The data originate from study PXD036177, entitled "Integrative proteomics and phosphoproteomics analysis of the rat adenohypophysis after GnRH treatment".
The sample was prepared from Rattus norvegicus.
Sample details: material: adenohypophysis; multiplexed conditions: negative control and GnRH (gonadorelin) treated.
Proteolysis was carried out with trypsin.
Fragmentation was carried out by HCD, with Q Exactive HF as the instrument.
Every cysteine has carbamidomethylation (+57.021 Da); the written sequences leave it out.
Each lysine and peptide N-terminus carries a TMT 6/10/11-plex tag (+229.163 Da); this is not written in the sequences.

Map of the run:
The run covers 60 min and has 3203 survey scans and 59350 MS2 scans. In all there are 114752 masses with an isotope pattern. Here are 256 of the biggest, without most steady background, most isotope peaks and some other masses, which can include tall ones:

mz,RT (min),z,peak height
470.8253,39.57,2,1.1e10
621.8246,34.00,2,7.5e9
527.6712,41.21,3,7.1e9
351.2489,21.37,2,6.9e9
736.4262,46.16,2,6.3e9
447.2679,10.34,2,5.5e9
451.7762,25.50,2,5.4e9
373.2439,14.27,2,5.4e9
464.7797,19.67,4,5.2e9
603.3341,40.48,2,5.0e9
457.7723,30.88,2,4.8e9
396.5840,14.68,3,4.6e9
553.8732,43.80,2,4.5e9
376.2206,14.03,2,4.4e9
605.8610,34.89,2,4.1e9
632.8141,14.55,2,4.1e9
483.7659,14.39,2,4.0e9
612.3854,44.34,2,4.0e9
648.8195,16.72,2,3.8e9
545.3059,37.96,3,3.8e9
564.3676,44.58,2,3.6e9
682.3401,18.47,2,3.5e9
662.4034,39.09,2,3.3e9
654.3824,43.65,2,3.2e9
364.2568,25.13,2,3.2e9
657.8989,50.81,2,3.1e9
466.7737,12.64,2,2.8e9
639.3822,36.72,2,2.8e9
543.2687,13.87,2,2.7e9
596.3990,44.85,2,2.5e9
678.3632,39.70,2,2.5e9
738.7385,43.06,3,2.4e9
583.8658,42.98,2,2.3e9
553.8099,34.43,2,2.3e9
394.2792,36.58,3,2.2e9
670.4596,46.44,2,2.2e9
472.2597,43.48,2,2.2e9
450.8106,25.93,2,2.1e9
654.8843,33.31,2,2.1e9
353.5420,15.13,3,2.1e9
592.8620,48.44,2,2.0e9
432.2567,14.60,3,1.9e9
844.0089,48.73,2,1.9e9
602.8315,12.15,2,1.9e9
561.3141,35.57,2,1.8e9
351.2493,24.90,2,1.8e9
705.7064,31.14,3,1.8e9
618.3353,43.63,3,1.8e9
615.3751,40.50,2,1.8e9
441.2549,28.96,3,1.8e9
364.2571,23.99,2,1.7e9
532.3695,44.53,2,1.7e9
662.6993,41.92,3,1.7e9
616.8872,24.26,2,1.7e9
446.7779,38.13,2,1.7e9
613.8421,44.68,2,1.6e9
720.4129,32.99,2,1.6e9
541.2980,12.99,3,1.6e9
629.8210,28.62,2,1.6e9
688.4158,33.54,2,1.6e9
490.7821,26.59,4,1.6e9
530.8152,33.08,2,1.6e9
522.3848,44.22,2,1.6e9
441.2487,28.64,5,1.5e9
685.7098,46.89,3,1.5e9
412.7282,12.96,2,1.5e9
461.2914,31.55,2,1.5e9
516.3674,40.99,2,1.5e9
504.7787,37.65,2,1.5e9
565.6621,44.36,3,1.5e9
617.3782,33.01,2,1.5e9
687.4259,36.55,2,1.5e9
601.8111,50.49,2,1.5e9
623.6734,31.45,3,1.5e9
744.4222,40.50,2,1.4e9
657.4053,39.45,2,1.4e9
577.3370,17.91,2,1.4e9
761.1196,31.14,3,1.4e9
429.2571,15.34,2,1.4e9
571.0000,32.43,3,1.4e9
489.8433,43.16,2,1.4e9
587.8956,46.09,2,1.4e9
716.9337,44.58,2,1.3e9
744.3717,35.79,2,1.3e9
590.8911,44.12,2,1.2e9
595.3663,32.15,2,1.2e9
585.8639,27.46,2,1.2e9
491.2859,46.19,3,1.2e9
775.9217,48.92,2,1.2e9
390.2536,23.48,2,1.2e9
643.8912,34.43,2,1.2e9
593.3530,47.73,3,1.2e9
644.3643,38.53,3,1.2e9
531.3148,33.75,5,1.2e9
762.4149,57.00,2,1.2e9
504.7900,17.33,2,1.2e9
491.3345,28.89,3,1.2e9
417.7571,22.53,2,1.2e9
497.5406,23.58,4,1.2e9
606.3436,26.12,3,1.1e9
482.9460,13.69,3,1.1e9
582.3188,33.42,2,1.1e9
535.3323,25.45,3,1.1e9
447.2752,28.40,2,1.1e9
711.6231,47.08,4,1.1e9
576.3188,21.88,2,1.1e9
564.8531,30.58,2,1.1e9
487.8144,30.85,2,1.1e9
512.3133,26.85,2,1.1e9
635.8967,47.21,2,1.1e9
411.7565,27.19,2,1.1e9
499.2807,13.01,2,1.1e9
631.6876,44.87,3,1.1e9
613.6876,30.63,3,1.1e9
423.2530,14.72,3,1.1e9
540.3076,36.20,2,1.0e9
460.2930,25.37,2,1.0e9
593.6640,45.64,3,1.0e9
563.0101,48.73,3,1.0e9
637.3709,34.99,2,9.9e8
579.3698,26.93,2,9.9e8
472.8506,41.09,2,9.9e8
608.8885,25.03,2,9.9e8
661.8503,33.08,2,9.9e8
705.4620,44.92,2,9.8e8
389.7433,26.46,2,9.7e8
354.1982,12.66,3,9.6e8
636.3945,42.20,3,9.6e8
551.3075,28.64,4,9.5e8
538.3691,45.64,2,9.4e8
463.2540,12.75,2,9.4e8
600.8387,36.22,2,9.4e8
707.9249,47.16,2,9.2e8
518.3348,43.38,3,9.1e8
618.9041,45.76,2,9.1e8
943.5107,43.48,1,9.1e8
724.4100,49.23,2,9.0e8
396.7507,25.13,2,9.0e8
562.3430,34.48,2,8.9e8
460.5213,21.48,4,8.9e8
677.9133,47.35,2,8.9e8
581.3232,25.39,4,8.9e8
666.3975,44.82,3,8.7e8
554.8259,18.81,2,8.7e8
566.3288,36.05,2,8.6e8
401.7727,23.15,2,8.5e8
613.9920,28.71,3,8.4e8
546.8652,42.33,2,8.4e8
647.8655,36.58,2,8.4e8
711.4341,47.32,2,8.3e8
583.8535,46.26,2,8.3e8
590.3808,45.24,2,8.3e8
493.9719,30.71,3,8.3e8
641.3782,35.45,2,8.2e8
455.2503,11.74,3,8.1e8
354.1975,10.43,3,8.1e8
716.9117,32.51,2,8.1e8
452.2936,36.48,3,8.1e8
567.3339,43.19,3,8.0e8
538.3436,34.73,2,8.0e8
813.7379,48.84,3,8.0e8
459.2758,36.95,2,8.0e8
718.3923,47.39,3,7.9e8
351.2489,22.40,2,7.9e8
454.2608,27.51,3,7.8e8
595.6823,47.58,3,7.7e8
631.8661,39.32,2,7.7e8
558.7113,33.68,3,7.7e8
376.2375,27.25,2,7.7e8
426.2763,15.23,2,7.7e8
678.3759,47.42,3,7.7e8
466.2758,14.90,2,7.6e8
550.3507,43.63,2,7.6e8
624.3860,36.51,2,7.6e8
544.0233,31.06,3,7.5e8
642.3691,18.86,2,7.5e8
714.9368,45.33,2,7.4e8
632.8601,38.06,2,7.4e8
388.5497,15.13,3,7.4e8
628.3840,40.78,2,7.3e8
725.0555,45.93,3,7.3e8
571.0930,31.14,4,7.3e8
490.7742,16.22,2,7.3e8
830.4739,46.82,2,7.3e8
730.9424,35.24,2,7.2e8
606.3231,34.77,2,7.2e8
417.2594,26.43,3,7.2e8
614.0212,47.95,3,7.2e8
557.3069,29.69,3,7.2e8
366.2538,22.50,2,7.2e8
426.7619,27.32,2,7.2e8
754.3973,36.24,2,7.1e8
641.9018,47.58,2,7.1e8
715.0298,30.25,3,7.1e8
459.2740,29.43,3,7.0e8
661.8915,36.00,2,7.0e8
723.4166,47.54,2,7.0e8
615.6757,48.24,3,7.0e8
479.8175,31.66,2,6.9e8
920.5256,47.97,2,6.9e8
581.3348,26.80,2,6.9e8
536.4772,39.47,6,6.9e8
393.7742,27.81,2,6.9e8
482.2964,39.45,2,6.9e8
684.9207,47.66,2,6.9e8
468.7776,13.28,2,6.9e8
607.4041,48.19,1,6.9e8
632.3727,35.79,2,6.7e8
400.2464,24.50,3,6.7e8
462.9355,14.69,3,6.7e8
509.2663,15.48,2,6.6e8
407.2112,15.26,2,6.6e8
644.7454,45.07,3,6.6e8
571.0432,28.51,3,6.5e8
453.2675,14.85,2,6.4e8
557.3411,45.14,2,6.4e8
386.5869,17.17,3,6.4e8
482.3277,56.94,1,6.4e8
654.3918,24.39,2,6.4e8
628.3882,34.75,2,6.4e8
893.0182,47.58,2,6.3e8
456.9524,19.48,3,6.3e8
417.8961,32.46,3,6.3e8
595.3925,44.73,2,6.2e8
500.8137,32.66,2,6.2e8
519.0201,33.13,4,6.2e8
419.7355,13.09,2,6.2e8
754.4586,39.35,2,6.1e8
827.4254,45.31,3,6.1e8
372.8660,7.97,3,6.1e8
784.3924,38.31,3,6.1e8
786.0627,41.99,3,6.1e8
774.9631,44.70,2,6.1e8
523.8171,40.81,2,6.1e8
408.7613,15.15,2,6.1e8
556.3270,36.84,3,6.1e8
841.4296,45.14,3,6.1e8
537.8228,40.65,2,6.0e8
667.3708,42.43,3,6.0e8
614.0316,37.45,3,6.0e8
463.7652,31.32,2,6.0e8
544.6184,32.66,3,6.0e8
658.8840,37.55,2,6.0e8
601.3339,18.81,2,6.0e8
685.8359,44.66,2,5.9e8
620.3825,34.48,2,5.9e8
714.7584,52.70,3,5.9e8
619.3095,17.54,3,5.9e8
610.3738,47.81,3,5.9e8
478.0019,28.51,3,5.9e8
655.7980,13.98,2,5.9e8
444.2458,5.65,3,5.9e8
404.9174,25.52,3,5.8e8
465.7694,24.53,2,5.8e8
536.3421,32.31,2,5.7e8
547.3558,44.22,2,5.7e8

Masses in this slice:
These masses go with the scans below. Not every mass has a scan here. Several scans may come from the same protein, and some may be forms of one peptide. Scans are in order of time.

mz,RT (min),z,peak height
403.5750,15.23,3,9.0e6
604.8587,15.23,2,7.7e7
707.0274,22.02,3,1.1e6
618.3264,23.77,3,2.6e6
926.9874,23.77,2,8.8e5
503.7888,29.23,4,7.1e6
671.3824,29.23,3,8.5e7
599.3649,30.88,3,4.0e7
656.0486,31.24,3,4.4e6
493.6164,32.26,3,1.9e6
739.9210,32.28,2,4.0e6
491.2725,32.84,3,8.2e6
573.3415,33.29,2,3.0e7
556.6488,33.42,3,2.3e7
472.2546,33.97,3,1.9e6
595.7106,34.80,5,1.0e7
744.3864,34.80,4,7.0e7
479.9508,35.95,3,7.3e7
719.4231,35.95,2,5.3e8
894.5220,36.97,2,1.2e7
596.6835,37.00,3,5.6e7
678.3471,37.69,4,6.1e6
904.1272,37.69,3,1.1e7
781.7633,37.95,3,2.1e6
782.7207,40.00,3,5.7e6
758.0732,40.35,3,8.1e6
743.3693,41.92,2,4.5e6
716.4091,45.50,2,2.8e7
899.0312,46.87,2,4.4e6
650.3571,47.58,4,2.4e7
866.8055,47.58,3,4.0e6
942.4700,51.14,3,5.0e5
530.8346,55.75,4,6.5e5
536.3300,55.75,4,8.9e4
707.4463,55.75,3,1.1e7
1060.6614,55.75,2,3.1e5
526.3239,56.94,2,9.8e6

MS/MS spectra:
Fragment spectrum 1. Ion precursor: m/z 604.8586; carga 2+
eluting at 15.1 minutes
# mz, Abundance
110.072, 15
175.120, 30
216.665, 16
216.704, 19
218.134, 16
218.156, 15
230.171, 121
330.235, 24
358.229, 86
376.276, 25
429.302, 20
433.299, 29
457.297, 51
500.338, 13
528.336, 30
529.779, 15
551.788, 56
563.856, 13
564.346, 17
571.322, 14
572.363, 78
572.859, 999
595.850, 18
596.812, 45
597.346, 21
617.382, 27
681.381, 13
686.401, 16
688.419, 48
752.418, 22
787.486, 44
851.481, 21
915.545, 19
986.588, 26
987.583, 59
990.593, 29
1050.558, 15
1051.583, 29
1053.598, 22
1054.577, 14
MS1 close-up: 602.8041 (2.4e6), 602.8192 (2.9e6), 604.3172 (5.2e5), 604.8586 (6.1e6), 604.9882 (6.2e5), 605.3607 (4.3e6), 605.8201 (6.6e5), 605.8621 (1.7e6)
Assigned peaks: y1 +K (376.28) | y4 +GTM(ox) (681.38) | y5 +A (752.42) | y6 +V (851.48) | b1 +Q (358.23) | b2 +V (457.30) | b3 +A (528.34) | b5 +GT (686.40) | y4-CH4SO (617.38) | y5-CH4SO (688.42) | y6-CH4SO (787.49) | a1 (330.24) | a2 (429.30) | a3 (500.34) | precursor-CH4SO++ (572.86) | precursor-H2O++ (595.85) | whole tag (230.17)
Peptide matches:
#1 QVAGTM(ox)K: confident
From: ATP synthase F(1) complex subunit alpha, mitochondrial (Atp5f1a, P15999)

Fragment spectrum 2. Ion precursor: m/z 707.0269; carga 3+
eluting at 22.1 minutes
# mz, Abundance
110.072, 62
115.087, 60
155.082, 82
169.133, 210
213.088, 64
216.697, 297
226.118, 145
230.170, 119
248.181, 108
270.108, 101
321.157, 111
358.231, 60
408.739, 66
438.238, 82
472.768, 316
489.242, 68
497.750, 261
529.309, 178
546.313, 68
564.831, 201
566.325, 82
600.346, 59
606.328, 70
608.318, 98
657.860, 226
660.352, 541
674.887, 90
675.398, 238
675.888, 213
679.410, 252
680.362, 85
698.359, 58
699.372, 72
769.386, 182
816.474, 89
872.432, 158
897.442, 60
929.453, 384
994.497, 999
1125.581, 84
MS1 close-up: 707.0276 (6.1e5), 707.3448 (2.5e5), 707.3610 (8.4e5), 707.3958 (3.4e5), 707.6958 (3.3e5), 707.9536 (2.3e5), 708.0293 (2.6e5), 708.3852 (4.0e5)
Assigned peaks: y5 (606.33) | y6 +Y (769.39) | y7 +Q (897.44) | y8 +P (994.50) | y8++ (497.75) | b1 +Q (358.23) | b3 +TS (546.31) | b4 +N (660.35) | b6 +PN(deam) (872.43) | b7 +G (929.45) | b9 +PV (1125.58) | y8-NH3++ (489.24) | internal GP (155.08) | internal PN(deam) (213.09) | internal PQ (226.12) | internal PN(deam)G (270.11) | whole tag (230.17)
Peptide matches:
#1 QTSNPN(deam)GPVPQYQTTTR: confident
From: Plakophilin 4 (Pkp4, F1M2K6)

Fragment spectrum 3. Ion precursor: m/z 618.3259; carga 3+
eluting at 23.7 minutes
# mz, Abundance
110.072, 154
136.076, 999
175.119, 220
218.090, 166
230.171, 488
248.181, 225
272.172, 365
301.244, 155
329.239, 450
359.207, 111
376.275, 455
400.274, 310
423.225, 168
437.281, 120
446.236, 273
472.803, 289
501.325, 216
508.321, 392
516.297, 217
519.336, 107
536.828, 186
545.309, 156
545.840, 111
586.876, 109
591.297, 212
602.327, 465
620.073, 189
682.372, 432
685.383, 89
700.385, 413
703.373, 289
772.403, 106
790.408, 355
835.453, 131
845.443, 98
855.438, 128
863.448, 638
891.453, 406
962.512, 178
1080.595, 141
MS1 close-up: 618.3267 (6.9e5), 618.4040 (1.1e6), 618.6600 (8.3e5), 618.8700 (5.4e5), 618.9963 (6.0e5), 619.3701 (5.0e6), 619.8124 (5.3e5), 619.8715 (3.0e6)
Assigned peaks: y1 +R (175.12) | y3 +PS (359.21) | y4 +S (446.24) | y5 +V (545.31) | y6 +G (602.33) | y7 +T (703.37) | y8 +S (790.41) | y9 +T (891.45) | b3 +AQS (516.30) | b5 +PS (700.39) | b6 +Y (863.45) | b7 +V (962.51) | y8-H2O (772.40) | b5-H2O (682.37) | b6-H2O (845.44) | a6 (835.45) | imm. Y (136.08) | whole tag (230.17)
Peptide matches:
#1 AQSPSYVTSTGVSPSR: confident
From: Plakophilin 4 (Pkp4, F1M2K6)

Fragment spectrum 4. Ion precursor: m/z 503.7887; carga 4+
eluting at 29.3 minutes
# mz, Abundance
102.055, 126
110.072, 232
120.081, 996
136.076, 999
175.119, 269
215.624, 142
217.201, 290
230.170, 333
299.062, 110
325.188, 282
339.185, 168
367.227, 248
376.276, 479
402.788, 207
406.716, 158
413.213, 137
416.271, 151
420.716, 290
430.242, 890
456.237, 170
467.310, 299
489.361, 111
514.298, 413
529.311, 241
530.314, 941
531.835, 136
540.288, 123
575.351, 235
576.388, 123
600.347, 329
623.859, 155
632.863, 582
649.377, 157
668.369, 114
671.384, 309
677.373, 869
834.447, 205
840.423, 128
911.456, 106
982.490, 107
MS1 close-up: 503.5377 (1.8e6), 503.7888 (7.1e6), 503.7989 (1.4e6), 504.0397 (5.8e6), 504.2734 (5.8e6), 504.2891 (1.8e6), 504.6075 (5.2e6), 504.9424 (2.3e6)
Assigned peaks: y1 +K (376.28) | y3++ +AK (402.79) | y4++ +E (467.31) | y5++ +E (531.84) | y6++ +S (575.35) | y7++ +D (632.86) | y8++ +A (668.37) | b2 +SV (416.27) | b3 +N (530.31) | b4 +F (677.37) | y7-H2O++ (623.86) | precursor+++ (671.38) | imm. E (102.06) | imm. F (120.08) | whole tag (230.17)
Peptide matches:
#1 SVNFADSEEAKK: confident
From: Alpha-1-antiproteinase (Serpina1, P17475)

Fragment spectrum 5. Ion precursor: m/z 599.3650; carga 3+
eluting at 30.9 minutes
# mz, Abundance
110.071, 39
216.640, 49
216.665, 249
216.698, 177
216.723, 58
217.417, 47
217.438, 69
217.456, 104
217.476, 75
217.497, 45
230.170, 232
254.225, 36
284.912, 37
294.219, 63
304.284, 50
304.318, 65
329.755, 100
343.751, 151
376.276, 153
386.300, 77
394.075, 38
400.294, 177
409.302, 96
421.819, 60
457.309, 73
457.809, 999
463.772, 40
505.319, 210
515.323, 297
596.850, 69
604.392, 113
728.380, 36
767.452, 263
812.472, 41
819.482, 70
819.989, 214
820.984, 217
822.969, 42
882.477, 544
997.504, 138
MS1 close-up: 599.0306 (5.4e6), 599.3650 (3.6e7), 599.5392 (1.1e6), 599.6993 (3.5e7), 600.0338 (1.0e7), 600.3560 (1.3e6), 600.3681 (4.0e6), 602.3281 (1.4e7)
Assigned peaks: y1 +K (376.28) | y2 +E (505.32) | y3 +V (604.39) | y4 +Y (767.45) | y5 +D (882.48) | y6 +N(deam) (997.50) | b1++ +K (294.22) | b2++ +V (343.75) | b3++ +I (400.29) | b4++ +N(deam) (457.81) | b5++ +D (515.32) | b6++ +Y (596.85) | whole tag (230.17)
Peptide matches:
#1 KVIN(deam)DYVEK: confident
From: Alpha-1-antiproteinase (Serpina1, P17475)

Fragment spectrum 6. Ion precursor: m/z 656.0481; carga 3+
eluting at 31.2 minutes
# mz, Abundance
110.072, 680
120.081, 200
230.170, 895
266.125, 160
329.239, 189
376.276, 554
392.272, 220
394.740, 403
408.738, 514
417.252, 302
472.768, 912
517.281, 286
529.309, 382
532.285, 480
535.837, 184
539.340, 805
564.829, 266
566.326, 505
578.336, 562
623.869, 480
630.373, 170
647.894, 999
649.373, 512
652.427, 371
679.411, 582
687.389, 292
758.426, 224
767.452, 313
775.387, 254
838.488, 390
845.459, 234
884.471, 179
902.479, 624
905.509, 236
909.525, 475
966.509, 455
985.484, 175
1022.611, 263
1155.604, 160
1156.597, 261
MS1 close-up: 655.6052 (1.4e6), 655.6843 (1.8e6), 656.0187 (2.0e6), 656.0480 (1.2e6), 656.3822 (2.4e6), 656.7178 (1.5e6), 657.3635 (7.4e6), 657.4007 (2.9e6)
Assigned peaks: y1 +K (376.28) | y2 +Y (539.34) | y3 +L (652.43) | y4 +D (767.45) | y5 +A (838.49) | y6 +A (909.53) | y7 +L (1022.61) | b3 +AQH (566.33) | b4 +L (679.41) | b5++ +H (408.74) | b6++ +Q (472.77) | b7++ +L (529.31) | b8++ +A (564.83) | internal QH (266.13) | imm. H (110.07) | whole tag (230.17)
Peptide matches:
#1 AQHLHQLAADLYK: leaning

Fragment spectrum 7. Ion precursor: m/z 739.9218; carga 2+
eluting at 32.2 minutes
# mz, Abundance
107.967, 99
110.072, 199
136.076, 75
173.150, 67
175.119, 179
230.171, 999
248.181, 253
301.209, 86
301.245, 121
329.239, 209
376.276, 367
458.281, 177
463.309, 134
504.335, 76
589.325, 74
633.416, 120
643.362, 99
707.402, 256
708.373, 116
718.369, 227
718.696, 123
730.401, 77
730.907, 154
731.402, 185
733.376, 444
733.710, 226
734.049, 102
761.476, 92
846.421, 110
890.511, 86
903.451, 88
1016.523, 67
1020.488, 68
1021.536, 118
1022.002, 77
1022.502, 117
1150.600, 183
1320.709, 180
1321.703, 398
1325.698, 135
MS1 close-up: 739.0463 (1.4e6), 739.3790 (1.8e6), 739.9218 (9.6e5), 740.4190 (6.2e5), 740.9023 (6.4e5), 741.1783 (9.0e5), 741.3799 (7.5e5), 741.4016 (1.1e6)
Assigned peaks: y1 +K (376.28) | y2 +S (463.31) | y4 +GL (633.42) | y5 +Q (761.48) | y6 +E (890.51) | y7 +M (1021.54) | y8 +E (1150.60) | b1 +V (329.24) | b2 +E (458.28) | b3 +M (589.33) | b4 +E (718.37) | b5 +Q (846.42) | b6 +G (903.45) | b7 +L (1016.52) | a1 (301.25) | precursor-H2O++ (730.91) | precursor-NH3++ (731.40) | whole tag (230.17)
Peptide matches:
#1 VEMEQGLSK: confident
From: Hexokinase-2 (Hk2, P27881)

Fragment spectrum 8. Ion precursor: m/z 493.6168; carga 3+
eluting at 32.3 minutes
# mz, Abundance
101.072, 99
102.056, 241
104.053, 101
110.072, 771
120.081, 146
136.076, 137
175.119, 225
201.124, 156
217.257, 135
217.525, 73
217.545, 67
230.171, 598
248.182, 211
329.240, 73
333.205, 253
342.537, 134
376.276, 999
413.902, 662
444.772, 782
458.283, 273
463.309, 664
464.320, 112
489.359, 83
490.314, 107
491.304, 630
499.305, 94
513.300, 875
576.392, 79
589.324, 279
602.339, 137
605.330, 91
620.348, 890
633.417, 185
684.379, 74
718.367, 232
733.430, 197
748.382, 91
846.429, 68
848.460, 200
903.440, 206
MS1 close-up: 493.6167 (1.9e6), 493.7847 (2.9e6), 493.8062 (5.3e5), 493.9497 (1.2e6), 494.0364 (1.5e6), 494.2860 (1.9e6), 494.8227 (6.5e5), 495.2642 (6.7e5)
The same neutral mass as scan 7, at another charge and at about the same time. Shared peaks include that scan's b2, b3, b4, b5, b6, y1, y2 and y4.
Assigned peaks: y1 +K (376.28) | y2 +S (463.31) | y3 +L (576.39) | y4 +G (633.42) | b1 +V (329.24) | b2 +E (458.28) | b3 +M (589.32) | b4 +E (718.37) | b5 +Q (846.43) | b6 +G (903.44) | imm. Q (101.07) | imm. E (102.06) | imm. M (104.05) | whole tag (230.17)
Peptide matches:
#1 VEMEQGLSK: confident
From: Hexokinase-2 (Hk2, P27881)

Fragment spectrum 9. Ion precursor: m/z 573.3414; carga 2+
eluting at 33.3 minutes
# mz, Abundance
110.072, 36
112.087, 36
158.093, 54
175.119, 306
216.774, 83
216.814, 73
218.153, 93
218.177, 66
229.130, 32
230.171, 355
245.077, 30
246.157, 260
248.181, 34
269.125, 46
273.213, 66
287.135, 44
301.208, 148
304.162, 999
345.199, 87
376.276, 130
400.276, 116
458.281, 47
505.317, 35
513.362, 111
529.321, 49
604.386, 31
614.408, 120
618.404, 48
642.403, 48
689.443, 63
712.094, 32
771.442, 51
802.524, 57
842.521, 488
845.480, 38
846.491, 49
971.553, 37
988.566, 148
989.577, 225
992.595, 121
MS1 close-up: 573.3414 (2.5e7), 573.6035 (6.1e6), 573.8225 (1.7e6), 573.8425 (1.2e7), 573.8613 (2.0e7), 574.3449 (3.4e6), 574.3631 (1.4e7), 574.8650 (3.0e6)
Assigned peaks: y1 +R (175.12) | y2 +E (304.16) | y7 (845.48) | b1 +A (301.21) | b2 +V (400.28) | b3 +L (513.36) | b4 +T (614.41) | b6 +LD (842.52) | y1-NH3 (158.09) | y2-NH3 (287.14) | a1 (273.21) | internal DE (245.08) | imm. R-NH3 (112.09) | whole tag (230.17)
Peptide matches:
#1 AVLTLDER: confident
From: Alpha-1-antiproteinase (Serpina1, P17475)

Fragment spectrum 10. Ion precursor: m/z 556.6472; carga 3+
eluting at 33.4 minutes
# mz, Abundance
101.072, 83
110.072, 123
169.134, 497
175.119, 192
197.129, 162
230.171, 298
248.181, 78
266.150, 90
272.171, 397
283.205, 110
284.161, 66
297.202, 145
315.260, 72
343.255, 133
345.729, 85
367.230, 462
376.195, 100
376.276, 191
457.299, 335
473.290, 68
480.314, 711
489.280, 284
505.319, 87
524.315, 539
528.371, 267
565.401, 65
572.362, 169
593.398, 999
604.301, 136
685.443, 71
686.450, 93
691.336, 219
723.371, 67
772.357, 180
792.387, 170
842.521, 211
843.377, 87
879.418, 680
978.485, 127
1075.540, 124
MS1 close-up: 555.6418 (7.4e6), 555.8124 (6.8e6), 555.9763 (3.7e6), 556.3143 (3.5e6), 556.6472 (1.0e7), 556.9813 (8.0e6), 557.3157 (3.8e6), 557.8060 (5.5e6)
Assigned peaks: y1 +R (175.12) | y3 +SN (376.20) | y4 +L (489.28) | y5 +D (604.30) | y6 +S (691.34) | y7 +T (792.39) | y8 +S (879.42) | y9 +V (978.49) | y10 +P (1075.54) | b1 +H (367.23) | b2 +L (480.31) | b3 +L (593.40) | b3++ (297.20) | b4++ +P (345.73) | a3 (565.40) | internal PV-CO (169.13) | internal PV (197.13) | internal PVS-H2O (266.15) | internal PVS (284.16) | imm. H (110.07) | whole tag (230.17)
Peptide matches:
#1 HLLPVSTSDLSNR: confident
From: Solute carrier family 35 member E1 (Slc35e1, P0C6B1)

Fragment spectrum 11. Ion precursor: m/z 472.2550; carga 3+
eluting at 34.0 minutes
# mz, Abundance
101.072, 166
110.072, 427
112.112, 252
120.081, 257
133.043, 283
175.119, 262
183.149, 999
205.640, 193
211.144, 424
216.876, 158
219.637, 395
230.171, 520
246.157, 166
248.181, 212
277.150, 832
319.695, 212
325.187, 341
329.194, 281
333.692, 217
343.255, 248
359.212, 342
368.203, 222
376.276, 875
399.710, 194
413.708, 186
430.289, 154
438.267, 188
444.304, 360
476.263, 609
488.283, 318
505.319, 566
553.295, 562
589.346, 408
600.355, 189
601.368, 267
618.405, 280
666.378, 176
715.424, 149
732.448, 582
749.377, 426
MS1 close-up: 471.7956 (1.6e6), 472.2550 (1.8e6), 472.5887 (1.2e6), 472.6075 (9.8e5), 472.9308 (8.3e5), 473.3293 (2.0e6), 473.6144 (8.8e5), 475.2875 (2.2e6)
Assigned peaks: y1 +R (175.12) | y3 +GP (329.19) | y4 +F (476.26) | y5 +L (589.35) | y6 +C (749.38) | b2 +AH (438.27) | b2++ (219.64) | b3 +D (553.30) | b3++ (277.15) | b4 +L (666.38) | b4++ (333.69) | b5++ +C (413.71) | imm. H (110.07) | imm. F (120.08) | imm. C(cam) (133.04) | whole tag (230.17)
Peptide matches:
#1 AHDLCLFGPR: confident
From: Gamma-interferon-inducible lysosomal thiol reductase (Ifi30, Q499T2)

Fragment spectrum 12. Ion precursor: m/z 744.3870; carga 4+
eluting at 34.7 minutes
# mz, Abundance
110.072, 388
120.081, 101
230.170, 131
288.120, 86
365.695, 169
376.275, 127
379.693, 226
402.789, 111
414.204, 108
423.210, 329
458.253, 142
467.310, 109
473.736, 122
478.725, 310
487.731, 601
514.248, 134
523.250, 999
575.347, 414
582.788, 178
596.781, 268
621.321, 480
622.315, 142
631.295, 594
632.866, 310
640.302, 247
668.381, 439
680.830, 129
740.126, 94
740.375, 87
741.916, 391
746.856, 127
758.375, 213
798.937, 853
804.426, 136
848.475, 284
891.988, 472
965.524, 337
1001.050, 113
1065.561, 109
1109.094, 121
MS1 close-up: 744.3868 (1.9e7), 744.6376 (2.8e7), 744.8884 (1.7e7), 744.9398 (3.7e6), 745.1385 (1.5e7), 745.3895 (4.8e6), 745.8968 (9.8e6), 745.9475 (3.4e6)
Relative to scan 4, the neutral mass is about 962.39 Da heavier. The peaks in common include scan 4's y1, y3++, y4++, y6++, y7++ and y8++.
Assigned peaks: y1 +K (376.28) | y3++ +AK (402.79) | y4++ +E (467.31) | y6++ +SE (575.35) | y7++ +D (632.87) | y8++ +A (668.38) | y9++ +F (741.92) | y10++ +N (798.94) | y11++ +V (848.48) | y12++ +S (891.99) | y13++ +F (965.52) | y14++ +A (1001.05) | y15++ +E (1065.56) | y16++ +S (1109.09) | b2 +NN (458.25) | b3 +Y (621.32) | b4 +H (758.38) | b4++ (379.69) | b5++ +S (423.21) | b6++ +E (487.73) | b7++ +A (523.25) | b8++ +F (596.78) | b9++ +S (640.30) | b11++ +VN (746.86) | b4-H2O (740.38) | b5-H2O++ (414.20) | b6-H2O++ (478.73) | b7-H2O++ (514.25) | b9-H2O++ (631.30) | b10-H2O++ (680.83) | precursor-NH3++++ (740.13) | internal SEA (288.12) | imm. H (110.07) | imm. F (120.08) | whole tag (230.17)
Peptide matches:
#1 NNYHSEAFSVNFADSEEAKK: confident
From: Alpha-1-antiproteinase (Serpina1, P17475)

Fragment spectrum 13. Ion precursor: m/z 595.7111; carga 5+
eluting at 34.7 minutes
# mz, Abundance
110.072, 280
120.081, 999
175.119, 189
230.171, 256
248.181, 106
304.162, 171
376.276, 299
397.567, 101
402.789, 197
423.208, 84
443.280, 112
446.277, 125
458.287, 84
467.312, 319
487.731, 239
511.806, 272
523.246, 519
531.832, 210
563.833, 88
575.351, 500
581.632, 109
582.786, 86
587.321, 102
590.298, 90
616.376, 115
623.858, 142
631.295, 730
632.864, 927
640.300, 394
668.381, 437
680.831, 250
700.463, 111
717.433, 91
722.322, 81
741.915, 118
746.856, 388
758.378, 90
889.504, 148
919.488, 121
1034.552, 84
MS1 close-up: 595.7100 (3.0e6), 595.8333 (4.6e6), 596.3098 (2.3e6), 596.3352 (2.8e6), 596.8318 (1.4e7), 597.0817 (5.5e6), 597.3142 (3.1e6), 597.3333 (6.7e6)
The same neutral mass as scan 12, in a different charge state and at about the same time. Shared peaks include scan 12's b11++, y1, y3++, y4++, y6++, y7++, y8++ and y9++.
Assigned peaks: y1 +K (376.28) | y3++ +AK (402.79) | y4++ +E (467.31) | y5++ +E (531.83) | y6++ +S (575.35) | y7++ +D (632.86) | y8++ +A (668.38) | y9++ +F (741.92) | b4 (758.38) | b5++ +S (423.21) | b6++ +E (487.73) | b7++ +A (523.25) | b9++ +FS (640.30) | b11++ +VN (746.86) | y7-H2O++ (623.86) | b9-H2O++ (631.30) | b10-H2O++ (680.83) | imm. H (110.07) | imm. F (120.08) | whole tag (230.17)
Peptide matches:
#1 NNYHSEAFSVNFADSEEAKK: confident
From: Alpha-1-antiproteinase (Serpina1, P17475)

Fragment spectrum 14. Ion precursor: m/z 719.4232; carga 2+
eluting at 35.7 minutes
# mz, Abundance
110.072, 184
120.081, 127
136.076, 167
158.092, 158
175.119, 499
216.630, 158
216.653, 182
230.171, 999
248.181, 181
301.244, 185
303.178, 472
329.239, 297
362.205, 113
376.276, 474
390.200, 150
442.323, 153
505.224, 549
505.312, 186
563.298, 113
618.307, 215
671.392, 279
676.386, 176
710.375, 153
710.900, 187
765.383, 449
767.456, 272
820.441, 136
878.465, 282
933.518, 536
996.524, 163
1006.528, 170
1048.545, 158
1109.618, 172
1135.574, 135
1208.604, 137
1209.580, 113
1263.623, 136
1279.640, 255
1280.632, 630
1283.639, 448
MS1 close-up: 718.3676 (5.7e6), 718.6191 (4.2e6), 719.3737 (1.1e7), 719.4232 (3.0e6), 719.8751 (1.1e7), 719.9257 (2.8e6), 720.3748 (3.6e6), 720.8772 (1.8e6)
Relative to scan 5, this peptide measures about 358.24 Da lighter. The peaks in common include scan 5's y1, y2 and y4.
Assigned peaks: y1 +K (376.28) | y2 +E (505.31) | y4 +YV (767.46) | y6 +ND (996.52) | y7 +I (1109.62) | b1 +V (329.24) | b2 +I (442.32) | b4 +ND (671.39) | b6 +YV (933.52) | a1 (301.24) | precursor-NH3++ (710.90) | imm. Y (136.08) | whole tag (230.17)
Peptide matches:
#1 VINDYVEK: confident
From: Alpha-1-antiproteinase (Serpina1, P17475)

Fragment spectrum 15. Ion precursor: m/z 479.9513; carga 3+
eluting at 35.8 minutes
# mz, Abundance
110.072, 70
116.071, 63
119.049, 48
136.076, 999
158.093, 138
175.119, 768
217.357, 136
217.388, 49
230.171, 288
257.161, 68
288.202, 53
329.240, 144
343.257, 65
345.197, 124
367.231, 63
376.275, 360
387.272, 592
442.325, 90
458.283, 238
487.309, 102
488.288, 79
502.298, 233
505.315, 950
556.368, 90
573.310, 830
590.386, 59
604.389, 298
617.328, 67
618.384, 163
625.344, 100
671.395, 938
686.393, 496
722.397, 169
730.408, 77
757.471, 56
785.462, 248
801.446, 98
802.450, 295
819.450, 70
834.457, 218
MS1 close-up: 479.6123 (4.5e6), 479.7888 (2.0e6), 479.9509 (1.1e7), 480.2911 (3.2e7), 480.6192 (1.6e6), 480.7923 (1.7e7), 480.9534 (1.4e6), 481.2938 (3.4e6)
Same neutral mass as scan 14, in a different charge state and at about the same time. The peaks in common include that scan's b1, b2, b4, y1 and y2.
Assigned peaks: y1 +K (376.28) | y2 +E (505.32) | y3 +V (604.39) | b1 +V (329.24) | b2 +I (442.33) | b3 +N (556.37) | b4 +D (671.40) | b5 +Y (834.46) | y2-H2O (487.31) | imm. Y (136.08) | whole tag (230.17)
Peptide matches:
#1 VINDYVEK: confident
From: Alpha-1-antiproteinase (Serpina1, P17475)
Another precursor seems to contribute: FQIPPHAELR (3+), giving y1 (175.12) | y2 (288.20) | y4 (488.29) | b3 (618.38) | y5 (625.34) | y6 (722.40) | y7 (819.45)

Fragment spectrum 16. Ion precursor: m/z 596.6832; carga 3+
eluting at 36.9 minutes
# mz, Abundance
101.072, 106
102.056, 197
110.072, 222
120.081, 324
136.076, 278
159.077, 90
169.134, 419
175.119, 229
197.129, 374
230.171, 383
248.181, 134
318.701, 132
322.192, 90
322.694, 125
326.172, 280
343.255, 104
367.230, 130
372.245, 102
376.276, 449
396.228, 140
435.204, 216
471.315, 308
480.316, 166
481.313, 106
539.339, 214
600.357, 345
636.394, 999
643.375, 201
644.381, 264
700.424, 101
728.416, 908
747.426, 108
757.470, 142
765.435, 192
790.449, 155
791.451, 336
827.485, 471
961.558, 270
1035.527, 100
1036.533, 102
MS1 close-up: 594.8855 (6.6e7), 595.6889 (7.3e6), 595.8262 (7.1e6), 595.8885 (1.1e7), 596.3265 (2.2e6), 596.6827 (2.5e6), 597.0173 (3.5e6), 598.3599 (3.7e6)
Assigned peaks: y1 +K (376.28) | y2 +Y (539.34) | y3 +P (636.39) | y3++ (318.70) | y4 +E (765.44) | y6 +PV (961.56) | b2 +AA (372.25) | b3 +V (471.32) | b4 +E (600.36) | b5 +Q (728.42) | b6 +V (827.49) | y4-H2O (747.43) | a5 (700.42) | internal VP-CO (169.13) | internal VP (197.13) | internal PVE (326.17) | imm. Q (101.07) | imm. E (102.06) | imm. Y (136.08) | whole tag (230.17)
Peptide matches:
#1 AAVEQVPVEPYK: confident
From: 2-oxoisovalerate dehydrogenase subunit beta, mitochondrial (Bckdhb, P35738)

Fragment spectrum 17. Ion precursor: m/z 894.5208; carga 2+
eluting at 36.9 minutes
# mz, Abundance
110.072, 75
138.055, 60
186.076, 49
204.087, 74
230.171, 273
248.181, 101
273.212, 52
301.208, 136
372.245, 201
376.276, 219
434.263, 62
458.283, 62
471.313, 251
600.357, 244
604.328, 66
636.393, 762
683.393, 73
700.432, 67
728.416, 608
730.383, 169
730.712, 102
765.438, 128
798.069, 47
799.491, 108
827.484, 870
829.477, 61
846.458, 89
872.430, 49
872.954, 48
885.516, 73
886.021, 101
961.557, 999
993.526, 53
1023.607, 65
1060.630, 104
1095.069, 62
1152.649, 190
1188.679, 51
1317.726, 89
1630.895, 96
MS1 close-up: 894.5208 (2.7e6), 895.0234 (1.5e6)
The same neutral mass as scan 16, in a different charge state and at about the same time. The peaks in common include scan 16's b3, b4, b5, b6, y1, y3, y4 and y6.
Assigned peaks: y1 +K (376.28) | y3 +PY (636.39) | y4 +E (765.44) | y6 +PV (961.56) | y7 +V (1060.63) | y8 +Q (1188.68) | y9 +E (1317.73) | b1 +A (301.21) | b2 +A (372.25) | b3 +V (471.31) | b4 +E (600.36) | b5 +Q (728.42) | b6 +V (827.48) | b8 +PV (1023.61) | b9 +E (1152.65) | a1 (273.21) | a6 (799.49) | precursor-H2O++ (885.52) | whole tag (230.17) | precursor-H2O++ iso1 (886.02)
Peptide matches:
#1 AAVEQVPVEPYK: confident
From: 2-oxoisovalerate dehydrogenase subunit beta, mitochondrial (Bckdhb, P35738)

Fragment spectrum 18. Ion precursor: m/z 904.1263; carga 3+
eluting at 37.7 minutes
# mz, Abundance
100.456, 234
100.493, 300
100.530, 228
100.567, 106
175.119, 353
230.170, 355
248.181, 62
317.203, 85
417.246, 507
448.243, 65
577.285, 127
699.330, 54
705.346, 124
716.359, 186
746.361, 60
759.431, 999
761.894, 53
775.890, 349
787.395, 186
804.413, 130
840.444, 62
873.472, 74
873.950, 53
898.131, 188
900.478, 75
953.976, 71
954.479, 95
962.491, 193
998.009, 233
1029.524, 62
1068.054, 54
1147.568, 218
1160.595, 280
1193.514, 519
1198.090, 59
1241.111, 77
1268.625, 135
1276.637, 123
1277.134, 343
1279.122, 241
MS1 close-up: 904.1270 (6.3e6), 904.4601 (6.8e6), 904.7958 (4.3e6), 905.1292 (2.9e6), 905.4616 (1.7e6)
Assigned peaks: y1 +R (175.12) | y3 +LE (417.25) | y6 +PSD (716.36) | y7 +A (787.40) | y8 +I (900.48) | y10 +PY (1160.60) | y11++ +K (759.43) | y15++ (953.98) | b1 +S (317.20) | b2 +M (448.24) | b3 +E (577.29) | b4 +Q (705.35) | b5 +V (804.41) | b9 (1193.51) | b10++ +K (775.89) | b13++ +PYI (962.49) | b14++ +A (998.01) | b17++ +PSD (1147.57) | b19++ +LE (1268.63) | y6-NH3 (699.33) | whole tag (230.17) | y15++ iso1 (954.48)
Peptide matches:
#1 SMEQVCGGDKPYIAPSDLER: confident
From: Atlastin GTPase 2 (Atl2, A0ABK0L7Q4)

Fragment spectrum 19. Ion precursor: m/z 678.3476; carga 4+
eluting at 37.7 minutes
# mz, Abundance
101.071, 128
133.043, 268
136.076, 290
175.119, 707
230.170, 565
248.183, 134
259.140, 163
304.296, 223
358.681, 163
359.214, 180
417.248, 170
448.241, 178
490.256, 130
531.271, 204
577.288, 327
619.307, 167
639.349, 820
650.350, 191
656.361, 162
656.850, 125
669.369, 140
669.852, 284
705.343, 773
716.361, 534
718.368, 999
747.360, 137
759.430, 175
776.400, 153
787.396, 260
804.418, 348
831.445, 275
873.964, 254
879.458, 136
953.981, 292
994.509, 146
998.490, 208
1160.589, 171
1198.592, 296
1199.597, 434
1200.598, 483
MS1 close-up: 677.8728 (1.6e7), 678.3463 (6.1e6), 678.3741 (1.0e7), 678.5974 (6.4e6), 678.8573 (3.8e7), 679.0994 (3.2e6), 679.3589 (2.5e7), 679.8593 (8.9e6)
The same neutral mass as scan 18, at another charge and at about the same time. Recurring here: that scan's b5, y1, y3, y6, y7, y10, y11++ and y15++.
Assigned peaks: y1 +R (175.12) | y3 +LE (417.25) | y5 +SD (619.31) | y6 +P (716.36) | y6++ (358.68) | y7 +A (787.40) | y10 +PYI (1160.59) | y11++ +K (759.43) | y14++ +GGD (873.96) | y15++ +C (953.98) | b2 +SM (448.24) | b3 +E (577.29) | b4 +Q (705.34) | b5 +V (804.42) | y16-H2O++ (994.51) | imm. Q (101.07) | imm. C(cam) (133.04) | imm. Y (136.08) | whole tag (230.17)
Peptide matches:
#1 SMEQVCGGDKPYIAPSDLER: confident
From: Atlastin GTPase 2 (Atl2, A0ABK0L7Q4)

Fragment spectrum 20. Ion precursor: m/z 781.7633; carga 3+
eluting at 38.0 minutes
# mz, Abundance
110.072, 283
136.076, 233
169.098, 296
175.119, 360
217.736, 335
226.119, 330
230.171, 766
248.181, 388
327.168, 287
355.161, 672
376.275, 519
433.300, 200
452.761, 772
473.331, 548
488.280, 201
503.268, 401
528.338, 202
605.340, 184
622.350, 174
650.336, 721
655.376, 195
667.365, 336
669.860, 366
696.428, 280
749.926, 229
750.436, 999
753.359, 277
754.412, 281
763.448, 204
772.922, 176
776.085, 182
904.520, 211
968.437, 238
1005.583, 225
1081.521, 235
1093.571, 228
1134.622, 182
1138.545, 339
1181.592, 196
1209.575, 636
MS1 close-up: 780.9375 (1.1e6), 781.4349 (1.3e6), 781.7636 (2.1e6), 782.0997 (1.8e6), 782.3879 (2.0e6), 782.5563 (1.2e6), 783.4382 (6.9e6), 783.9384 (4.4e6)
Assigned peaks: y1 +R (175.12) | y6 (763.45) | y8 +LE (1005.58) | y9 +E (1134.62) | b4 (904.52) | b4++ (452.76) | b5++ +A (488.28) | b7++ +PH (605.34) | b8++ +E (669.86) | precursor-NH3+++ (776.09) | imm. H (110.07) | whole tag (230.17)
Peptide matches:
#1 SKDDAPHELESQFILR: fairly confident
From: Transcription initiation factor TFIID subunit 7 (Taf7, A0A8I6ABH9)

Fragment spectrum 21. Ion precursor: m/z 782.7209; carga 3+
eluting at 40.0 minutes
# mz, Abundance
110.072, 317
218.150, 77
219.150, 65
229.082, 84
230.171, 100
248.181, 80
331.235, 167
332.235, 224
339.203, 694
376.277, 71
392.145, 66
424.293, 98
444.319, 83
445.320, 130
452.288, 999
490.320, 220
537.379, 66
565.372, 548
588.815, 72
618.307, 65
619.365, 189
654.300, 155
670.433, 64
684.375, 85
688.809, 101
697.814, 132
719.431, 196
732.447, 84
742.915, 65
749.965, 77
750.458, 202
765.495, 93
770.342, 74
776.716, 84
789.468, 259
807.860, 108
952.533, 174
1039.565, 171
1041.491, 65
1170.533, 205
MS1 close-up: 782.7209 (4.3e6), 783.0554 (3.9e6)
Assigned peaks: y1 +K (376.28) | y3 +GG (490.32) | y4 +E (619.37) | y5 +L (732.45) | y6 +G (789.47) | y7 +Y (952.53) | y8 +S (1039.57) | y9++ +H (588.82) | b3 +DWS (618.31) | b6 +YPY (1041.49) | b7 +E (1170.53) | b8++ +H (654.30) | b9++ +S (697.81) | b11++ +YG (807.86) | b9-H2O++ (688.81) | b10-H2O++ (770.34) | precursor-H2O+++ (776.72) | imm. H (110.07) | whole tag (230.17)
Peptide matches:
#1 DWSYPYEHSYGLEGGK: confident
From: Atlastin GTPase 2 (Atl2, A0ABK0L7Q4)

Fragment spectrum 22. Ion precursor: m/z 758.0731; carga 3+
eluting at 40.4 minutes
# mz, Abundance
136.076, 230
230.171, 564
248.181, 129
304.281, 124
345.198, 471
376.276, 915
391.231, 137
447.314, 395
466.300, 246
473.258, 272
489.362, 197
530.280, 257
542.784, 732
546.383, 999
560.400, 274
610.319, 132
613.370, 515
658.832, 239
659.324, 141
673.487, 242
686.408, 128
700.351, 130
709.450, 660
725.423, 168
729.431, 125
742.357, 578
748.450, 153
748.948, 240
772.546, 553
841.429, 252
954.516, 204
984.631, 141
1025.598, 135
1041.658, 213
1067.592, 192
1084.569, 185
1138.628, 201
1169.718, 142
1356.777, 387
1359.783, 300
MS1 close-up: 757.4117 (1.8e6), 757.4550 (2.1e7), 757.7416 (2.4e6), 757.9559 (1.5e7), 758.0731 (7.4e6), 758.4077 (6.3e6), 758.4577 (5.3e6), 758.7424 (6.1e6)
Assigned peaks: y1 +K (376.28) | y2 +L (489.36) | y3 +G (546.38) | y4 +Y (709.45) | y7 +STQ (1025.60) | b2 +VH (466.30) | b3 +F (613.37) | b5++ +PA (391.23) | b8 +STD (1084.57) | b8++ (542.78) | b10-H2O++ (658.83) | imm. Y (136.08) | whole tag (230.17)
Peptide matches:
#1 VHFPASTDYSTQYGLK: confident
From: Plakophilin 4 (Pkp4, F1M2K6)
Another precursor seems to contribute: DQGPDVLLAK (2+), giving y2 (447.31) | b2 (473.26) | b3 (530.28) | y3 (560.40) | y4 (673.49) | b5 (742.36) | b6 (841.43) | b7 (954.52) | y7 (984.63) | y8 (1041.66) | b8 (1067.59) | y9 (1169.72)

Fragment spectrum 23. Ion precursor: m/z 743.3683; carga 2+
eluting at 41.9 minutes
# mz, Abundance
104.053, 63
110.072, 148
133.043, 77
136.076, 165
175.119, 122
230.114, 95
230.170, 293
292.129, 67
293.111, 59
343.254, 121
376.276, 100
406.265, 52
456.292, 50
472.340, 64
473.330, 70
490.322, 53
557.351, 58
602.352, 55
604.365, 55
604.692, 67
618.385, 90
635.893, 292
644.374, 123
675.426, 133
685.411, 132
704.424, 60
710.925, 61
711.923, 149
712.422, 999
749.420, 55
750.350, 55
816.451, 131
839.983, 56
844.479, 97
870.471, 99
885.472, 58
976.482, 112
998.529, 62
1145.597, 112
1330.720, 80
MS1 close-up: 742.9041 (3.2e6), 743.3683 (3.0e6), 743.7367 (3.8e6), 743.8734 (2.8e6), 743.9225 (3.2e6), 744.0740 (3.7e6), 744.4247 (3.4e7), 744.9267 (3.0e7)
Assigned peaks: b3 +VVE (557.35) | b4 +Q (685.41) | b5 +M (816.45) | b6 +C (976.48) | y2-H2O (292.13) | y2-NH3 (293.11) | imm. M (104.05) | imm. C(cam) (133.04) | imm. Y (136.08) | whole tag (230.17)
Peptide matches:
#1 VVEQMCVTQY: leaning
From: Major prion protein (Prnp, P13852), if the peptide is right

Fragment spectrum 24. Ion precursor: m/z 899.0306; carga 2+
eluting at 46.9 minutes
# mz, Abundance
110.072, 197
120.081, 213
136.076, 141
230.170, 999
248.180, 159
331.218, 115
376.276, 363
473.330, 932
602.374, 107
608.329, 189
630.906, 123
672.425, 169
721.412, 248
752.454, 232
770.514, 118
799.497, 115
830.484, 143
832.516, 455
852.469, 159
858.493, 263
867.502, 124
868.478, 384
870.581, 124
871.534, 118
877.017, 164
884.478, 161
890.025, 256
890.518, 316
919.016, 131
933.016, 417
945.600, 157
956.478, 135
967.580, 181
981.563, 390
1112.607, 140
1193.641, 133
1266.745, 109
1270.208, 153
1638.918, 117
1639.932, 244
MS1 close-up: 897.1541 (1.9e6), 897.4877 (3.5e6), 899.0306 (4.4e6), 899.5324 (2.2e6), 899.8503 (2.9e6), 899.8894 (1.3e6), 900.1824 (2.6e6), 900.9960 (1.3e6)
Assigned peaks: y1 +K (376.28) | y6 (945.60) | y9 +AID(na) (1266.75) | b1 +T (331.22) | b4 +SIA (602.37) | b6 +ID(na) (852.47) | precursor-H2O++ (890.03) | precursor-NH3++ (890.52) | whole tag (230.17)
Peptide matches:
#1 TSIAIDTIINQK with a sodium ion in place of a proton (+21.982 Da) (unlocalised): tentative
From: ATP synthase F(1) complex subunit alpha, mitochondrial (Atp5f1a, P15999), if the peptide is right

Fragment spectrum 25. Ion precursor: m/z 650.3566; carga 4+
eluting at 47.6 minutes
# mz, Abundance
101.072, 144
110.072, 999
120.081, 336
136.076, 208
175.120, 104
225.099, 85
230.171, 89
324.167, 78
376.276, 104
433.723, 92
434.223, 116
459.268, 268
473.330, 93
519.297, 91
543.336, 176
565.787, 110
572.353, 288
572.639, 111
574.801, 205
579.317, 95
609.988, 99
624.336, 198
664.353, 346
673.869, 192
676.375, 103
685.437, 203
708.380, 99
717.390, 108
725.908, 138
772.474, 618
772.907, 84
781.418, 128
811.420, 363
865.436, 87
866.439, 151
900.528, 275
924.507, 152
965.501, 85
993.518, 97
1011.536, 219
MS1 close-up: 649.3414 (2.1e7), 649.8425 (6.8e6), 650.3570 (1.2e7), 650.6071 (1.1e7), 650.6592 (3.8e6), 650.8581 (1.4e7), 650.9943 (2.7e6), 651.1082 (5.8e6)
Assigned peaks: y1 +R (175.12) | y4 +GNI (459.27) | y5 +L (572.35) | y6 +L (685.44) | y7 +S (772.47) | y8 +Q (900.53) | y9++ +H (519.30) | y12++ +VSQ (676.38) | y13++ +V (725.91) | b4 (664.35) | b5 +F (811.42) | b6 +L (924.51) | b7 +S (1011.54) | b8++ +H (574.80) | b9++ +V (624.34) | b10++ +V (673.87) | b11++ +S (717.39) | b12++ +Q (781.42) | b7-H2O (993.52) | b11-H2O++ (708.38) | b12-NH3++ (772.91) | internal SH (225.10) | internal SHV (324.17) | imm. Q (101.07) | imm. H (110.07) | imm. F (120.08) | whole tag (230.17)
Peptide matches:
#1 FESAFLSHVVSQHQSLLGNIR: confident
From: ATP synthase F(1) complex subunit alpha, mitochondrial (Atp5f1a, P15999)

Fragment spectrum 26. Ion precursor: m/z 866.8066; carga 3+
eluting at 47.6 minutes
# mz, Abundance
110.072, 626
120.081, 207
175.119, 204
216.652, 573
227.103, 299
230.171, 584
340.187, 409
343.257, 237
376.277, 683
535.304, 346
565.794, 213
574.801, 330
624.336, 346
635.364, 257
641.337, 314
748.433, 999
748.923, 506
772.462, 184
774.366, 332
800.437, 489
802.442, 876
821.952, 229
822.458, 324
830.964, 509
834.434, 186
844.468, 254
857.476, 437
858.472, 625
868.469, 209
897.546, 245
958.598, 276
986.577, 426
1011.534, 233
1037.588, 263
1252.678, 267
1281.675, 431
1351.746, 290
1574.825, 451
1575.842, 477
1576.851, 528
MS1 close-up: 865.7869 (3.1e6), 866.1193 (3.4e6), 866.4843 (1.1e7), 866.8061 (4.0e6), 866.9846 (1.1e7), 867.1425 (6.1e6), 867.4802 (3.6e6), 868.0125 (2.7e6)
The same neutral mass as scan 25, at another charge and at about the same time. The peaks in common include that scan's b7, b8++, b9++, y1 and y7.
Assigned peaks: y1 +R (175.12) | y7 (772.46) | y9 +HQ (1037.59) | y11 +SQ (1252.68) | y12 +V (1351.75) | b7 (1011.53) | b8++ +H (574.80) | b9++ +V (624.34) | b8-H2O++ (565.79) | imm. H (110.07) | imm. F (120.08) | whole tag (230.17)
Peptide matches:
#1 FESAFLSHVVSQHQSLLGNIR: fairly confident
From: ATP synthase F(1) complex subunit alpha, mitochondrial (Atp5f1a, P15999)

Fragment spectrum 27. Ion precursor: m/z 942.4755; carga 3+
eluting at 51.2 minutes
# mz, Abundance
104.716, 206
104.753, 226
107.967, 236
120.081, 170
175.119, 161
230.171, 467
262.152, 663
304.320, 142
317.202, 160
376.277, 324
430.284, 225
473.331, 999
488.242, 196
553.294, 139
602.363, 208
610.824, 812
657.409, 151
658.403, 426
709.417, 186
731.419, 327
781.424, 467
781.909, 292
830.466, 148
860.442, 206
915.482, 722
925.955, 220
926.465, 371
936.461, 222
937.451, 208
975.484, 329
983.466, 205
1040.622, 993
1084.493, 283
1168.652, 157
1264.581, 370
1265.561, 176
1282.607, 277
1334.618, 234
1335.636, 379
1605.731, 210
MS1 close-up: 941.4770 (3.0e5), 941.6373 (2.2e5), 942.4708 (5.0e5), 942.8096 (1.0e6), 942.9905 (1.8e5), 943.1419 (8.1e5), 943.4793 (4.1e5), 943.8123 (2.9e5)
Assigned peaks: y1 +R (175.12) | y2 +S (262.15) | y4 +PE (488.24) | y11++ (610.82) | y14++ +LLD (781.42) | y17++ +SSD (925.96) | y18++ +D (983.47) | y20++ +SD (1084.49) | b1 +S (317.20) | b2 +L (430.28) | b4 +LD (658.40) | b6 +SD (860.44) | b7 +D (975.48) | b10 +SSD (1264.58) | b22++ (1282.61) | precursor-H2O+++ (936.46) | imm. F (120.08) | whole tag (230.17) | y17++ iso1 (926.47)
Peptide matches:
#1 SLLDSDDSSDLLDFALSASRPESR: fairly confident
From: AT hook, DNA binding motif, containing 1 (Ahdc1, D4A5R3)

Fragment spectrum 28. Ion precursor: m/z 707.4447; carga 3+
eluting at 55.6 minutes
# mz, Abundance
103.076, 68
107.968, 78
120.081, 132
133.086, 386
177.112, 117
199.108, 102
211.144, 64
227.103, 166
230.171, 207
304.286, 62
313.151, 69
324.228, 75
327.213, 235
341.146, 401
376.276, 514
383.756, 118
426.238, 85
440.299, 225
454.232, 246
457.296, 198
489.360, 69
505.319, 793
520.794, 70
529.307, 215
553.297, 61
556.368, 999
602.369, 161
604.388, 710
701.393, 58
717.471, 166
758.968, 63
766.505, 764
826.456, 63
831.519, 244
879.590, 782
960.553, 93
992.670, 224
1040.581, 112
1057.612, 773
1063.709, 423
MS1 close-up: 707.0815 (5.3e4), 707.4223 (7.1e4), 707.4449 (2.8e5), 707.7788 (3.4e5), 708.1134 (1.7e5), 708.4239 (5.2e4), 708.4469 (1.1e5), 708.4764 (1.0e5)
Assigned peaks: y1 +K (376.28) | y2 +E (505.32) | y3 +V (604.39) | y4 +L (717.47) | y5 +N (831.52) | y6 +E (960.55) | y7 +P (1057.61) | y7++ (529.31) | b2 +NL (457.30) | b3 +V (556.37) | b5 +PL (766.51) | b6 +L (879.59) | b7 +L (992.67) | b8 +A (1063.71) | y7-NH3 (1040.58) | y7-NH3++ (520.79) | internal PE-CO (199.11) | internal PL (211.14) | internal PE (227.10) | internal PLL (324.23) | internal PEN (341.15) | internal PENL (454.23) | internal PENLV (553.30) | whole tag (230.17)
Peptide matches:
#1 NLVPLLLAPENLVEK: confident
From: Atlastin GTPase 2 (Atl2, A0ABK0L7Q4)

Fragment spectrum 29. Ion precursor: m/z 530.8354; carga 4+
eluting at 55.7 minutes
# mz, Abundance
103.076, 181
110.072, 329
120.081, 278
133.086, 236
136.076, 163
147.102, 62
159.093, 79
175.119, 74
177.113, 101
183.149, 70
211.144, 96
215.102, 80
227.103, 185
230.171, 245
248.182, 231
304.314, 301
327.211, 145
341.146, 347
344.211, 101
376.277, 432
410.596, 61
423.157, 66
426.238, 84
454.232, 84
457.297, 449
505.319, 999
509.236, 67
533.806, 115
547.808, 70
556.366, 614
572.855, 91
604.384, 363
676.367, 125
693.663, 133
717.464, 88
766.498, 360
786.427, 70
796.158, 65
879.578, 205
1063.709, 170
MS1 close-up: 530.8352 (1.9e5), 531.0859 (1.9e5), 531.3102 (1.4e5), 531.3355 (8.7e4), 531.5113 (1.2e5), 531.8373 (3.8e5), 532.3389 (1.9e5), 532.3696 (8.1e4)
Same neutral mass as scan 28, at another charge and at about the same time. Shared peaks include scan 28's b3, b5, b6, b8, y1, y2, y3 and y4.
Assigned peaks: y1 +K (376.28) | y2 +E (505.32) | y3 +V (604.38) | y4 +L (717.46) | b1 +N (344.21) | b2 +L (457.30) | b3 +V (556.37) | b5 +PL (766.50) | b6 +L (879.58) | b8 +LA (1063.71) | internal PL-CO (183.15) | internal PL (211.14) | internal PE (227.10) | internal PEN (341.15) | whole tag (230.17)
Peptide matches:
#1 NLVPLLLAPENLVEK: confident
From: Atlastin GTPase 2 (Atl2, A0ABK0L7Q4)

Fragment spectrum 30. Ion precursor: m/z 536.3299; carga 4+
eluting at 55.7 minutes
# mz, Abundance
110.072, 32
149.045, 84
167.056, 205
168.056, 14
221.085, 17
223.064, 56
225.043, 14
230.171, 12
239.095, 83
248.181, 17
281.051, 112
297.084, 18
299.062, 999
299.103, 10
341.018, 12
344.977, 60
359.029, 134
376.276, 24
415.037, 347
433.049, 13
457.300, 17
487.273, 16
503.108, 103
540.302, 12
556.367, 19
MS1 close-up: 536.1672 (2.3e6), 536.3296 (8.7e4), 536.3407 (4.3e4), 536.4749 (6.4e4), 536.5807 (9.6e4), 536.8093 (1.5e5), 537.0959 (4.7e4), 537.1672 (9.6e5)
Assigned peaks: y1 +K (376.28) | y7++ (540.30) | b2 +NL (457.30) | b3 +V (556.37) | whole tag (230.17)
Peptide matches:
#1 NLVPLLLAPENLVEK + a sodium ion in place of a proton (+21.982 Da) (site open): tentative
From: Atlastin GTPase 2 (Atl2, A0ABK0L7Q4), if the peptide is right

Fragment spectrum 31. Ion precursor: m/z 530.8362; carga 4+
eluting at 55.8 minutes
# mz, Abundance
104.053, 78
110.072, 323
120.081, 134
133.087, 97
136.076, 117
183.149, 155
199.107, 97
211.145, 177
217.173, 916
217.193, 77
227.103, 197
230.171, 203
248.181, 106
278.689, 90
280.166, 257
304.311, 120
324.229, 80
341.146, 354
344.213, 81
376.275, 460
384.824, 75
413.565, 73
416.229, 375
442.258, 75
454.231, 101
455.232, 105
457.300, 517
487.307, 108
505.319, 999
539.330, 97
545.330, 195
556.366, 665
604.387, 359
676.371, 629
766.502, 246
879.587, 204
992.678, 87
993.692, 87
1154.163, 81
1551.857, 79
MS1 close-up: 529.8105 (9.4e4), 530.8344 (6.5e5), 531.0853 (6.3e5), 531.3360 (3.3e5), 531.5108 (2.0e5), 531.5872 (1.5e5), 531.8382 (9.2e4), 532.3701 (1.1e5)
The same precursor as scan 29 and at about the same time. Shared peaks include scan 29's b1, b2, b3, b5, b6, y1, y2 and y3.
Assigned peaks: y1 +K (376.28) | y2 +E (505.32) | y3 +V (604.39) | b1 +N (344.21) | b2 +L (457.30) | b3 +V (556.37) | b5 +PL (766.50) | b6 +L (879.59) | b7 +L (992.68) | y2-H2O (487.31) | internal PL-CO (183.15) | internal PE-CO (199.11) | internal PL (211.15) | internal PE (227.10) | internal PLL (324.23) | internal PEN (341.15) | internal PENL (454.23) | whole tag (230.17)
Peptide matches:
#1 NLVPLLLAPENLVEK: confident
From: Atlastin GTPase 2 (Atl2, A0ABK0L7Q4)

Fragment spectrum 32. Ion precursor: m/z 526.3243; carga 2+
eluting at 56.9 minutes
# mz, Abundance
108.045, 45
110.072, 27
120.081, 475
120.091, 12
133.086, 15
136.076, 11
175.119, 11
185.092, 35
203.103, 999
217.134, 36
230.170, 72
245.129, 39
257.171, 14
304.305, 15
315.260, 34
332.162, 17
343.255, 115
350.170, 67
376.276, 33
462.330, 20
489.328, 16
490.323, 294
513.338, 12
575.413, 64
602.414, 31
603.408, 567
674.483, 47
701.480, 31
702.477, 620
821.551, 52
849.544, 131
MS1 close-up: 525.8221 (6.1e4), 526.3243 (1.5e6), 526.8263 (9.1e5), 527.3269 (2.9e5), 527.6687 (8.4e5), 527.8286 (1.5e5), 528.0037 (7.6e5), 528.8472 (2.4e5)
Assigned peaks: no ion series assigned
Peptide matches: unknown

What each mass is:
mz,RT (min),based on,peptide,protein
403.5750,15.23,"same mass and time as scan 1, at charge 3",QVAGTM(ox)K,Atp5f1a
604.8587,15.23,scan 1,QVAGTM(ox)K,Atp5f1a
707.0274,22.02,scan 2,QTSNPN(deam)GPVPQYQTTTR,Pkp4
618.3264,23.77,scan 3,AQSPSYVTSTGVSPSR,Pkp4
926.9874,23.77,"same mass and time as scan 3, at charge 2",AQSPSYVTSTGVSPSR,Pkp4
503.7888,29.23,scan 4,SVNFADSEEAKK,Serpina1
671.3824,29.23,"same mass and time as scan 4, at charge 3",SVNFADSEEAKK,Serpina1
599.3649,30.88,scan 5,KVIN(deam)DYVEK,Serpina1
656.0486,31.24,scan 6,AQHLHQLAADLYK (uncertain),-
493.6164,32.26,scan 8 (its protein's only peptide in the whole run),VEMEQGLSK,Hk2 (rests on one peptide)
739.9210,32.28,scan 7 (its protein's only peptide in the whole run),VEMEQGLSK,Hk2 (rests on one peptide)
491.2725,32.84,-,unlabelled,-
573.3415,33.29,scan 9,AVLTLDER,Serpina1
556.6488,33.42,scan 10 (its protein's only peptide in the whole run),HLLPVSTSDLSNR,Slc35e1 (rests on one peptide)
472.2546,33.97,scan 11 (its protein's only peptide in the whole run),AHDLCLFGPR,Ifi30 (rests on one peptide)
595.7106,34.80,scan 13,NNYHSEAFSVNFADSEEAKK,Serpina1
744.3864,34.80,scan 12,NNYHSEAFSVNFADSEEAKK,Serpina1
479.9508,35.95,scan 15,VINDYVEK,Serpina1
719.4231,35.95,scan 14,VINDYVEK,Serpina1
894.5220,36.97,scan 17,AAVEQVPVEPYK,Bckdhb
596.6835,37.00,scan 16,AAVEQVPVEPYK,Bckdhb
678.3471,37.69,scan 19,SMEQVCGGDKPYIAPSDLER,Atl2
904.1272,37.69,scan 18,SMEQVCGGDKPYIAPSDLER,Atl2
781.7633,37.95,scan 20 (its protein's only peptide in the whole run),SKDDAPHELESQFILR,Taf7 (rests on one peptide)
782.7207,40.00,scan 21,DWSYPYEHSYGLEGGK,Atl2
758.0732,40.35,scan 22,VHFPASTDYSTQYGLK,Pkp4
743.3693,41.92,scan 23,VVEQMCVTQY (uncertain),"Prnp, if the peptide is right"
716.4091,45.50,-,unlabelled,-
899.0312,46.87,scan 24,"TSIAIDTIINQK plus a sodium ion in place of a proton (+21.982 Da), site not determined (only a guess)","Atp5f1a, if the peptide is right"
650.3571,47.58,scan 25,FESAFLSHVVSQHQSLLGNIR,Atp5f1a
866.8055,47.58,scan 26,FESAFLSHVVSQHQSLLGNIR,Atp5f1a
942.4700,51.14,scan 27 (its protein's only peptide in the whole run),SLLDSDDSSDLLDFALSASRPESR,Ahdc1 (rests on one peptide)
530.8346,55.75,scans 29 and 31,NLVPLLLAPENLVEK,Atl2
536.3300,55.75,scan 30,"NLVPLLLAPENLVEK, carrying a sodium ion in place of a proton (+21.982 Da) at an undetermined site (only a guess)","Atl2, if the peptide is right"
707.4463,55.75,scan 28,NLVPLLLAPENLVEK,Atl2
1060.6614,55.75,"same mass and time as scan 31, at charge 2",NLVPLLLAPENLVEK,Atl2
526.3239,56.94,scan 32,unlabelled,-

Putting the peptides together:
- Scans 1, 25 and 26: 2 peptides of ATP synthase F(1) complex subunit alpha, mitochondrial (Atp5f1a, P15999). These scans cover residues 428-434 and 507-527 of its 553 residues. Scan 24 may belong here too.
- Scans 2, 3 and 22: 3 peptides of Plakophilin 4 (Pkp4, F1M2K6). These scans cover residues 174-189, 250-266 and 1102-1117 of its 1146 residues.
- Scans 4, 5, 9, 12, 13, 14 and 15: 5 peptides of Alpha-1-antiproteinase (Serpina1, P17475). These scans cover residues 154-181 and 354-361 of its 411 residues.
- Scans 18, 19, 21, 28, 29 and 31: 3 peptides of Atlastin GTPase 2 (Atl2, A0ABK0L7Q4). These scans cover residues 245-260, 326-340 and 397-416 of its 583 residues. Scan 30 may belong here too.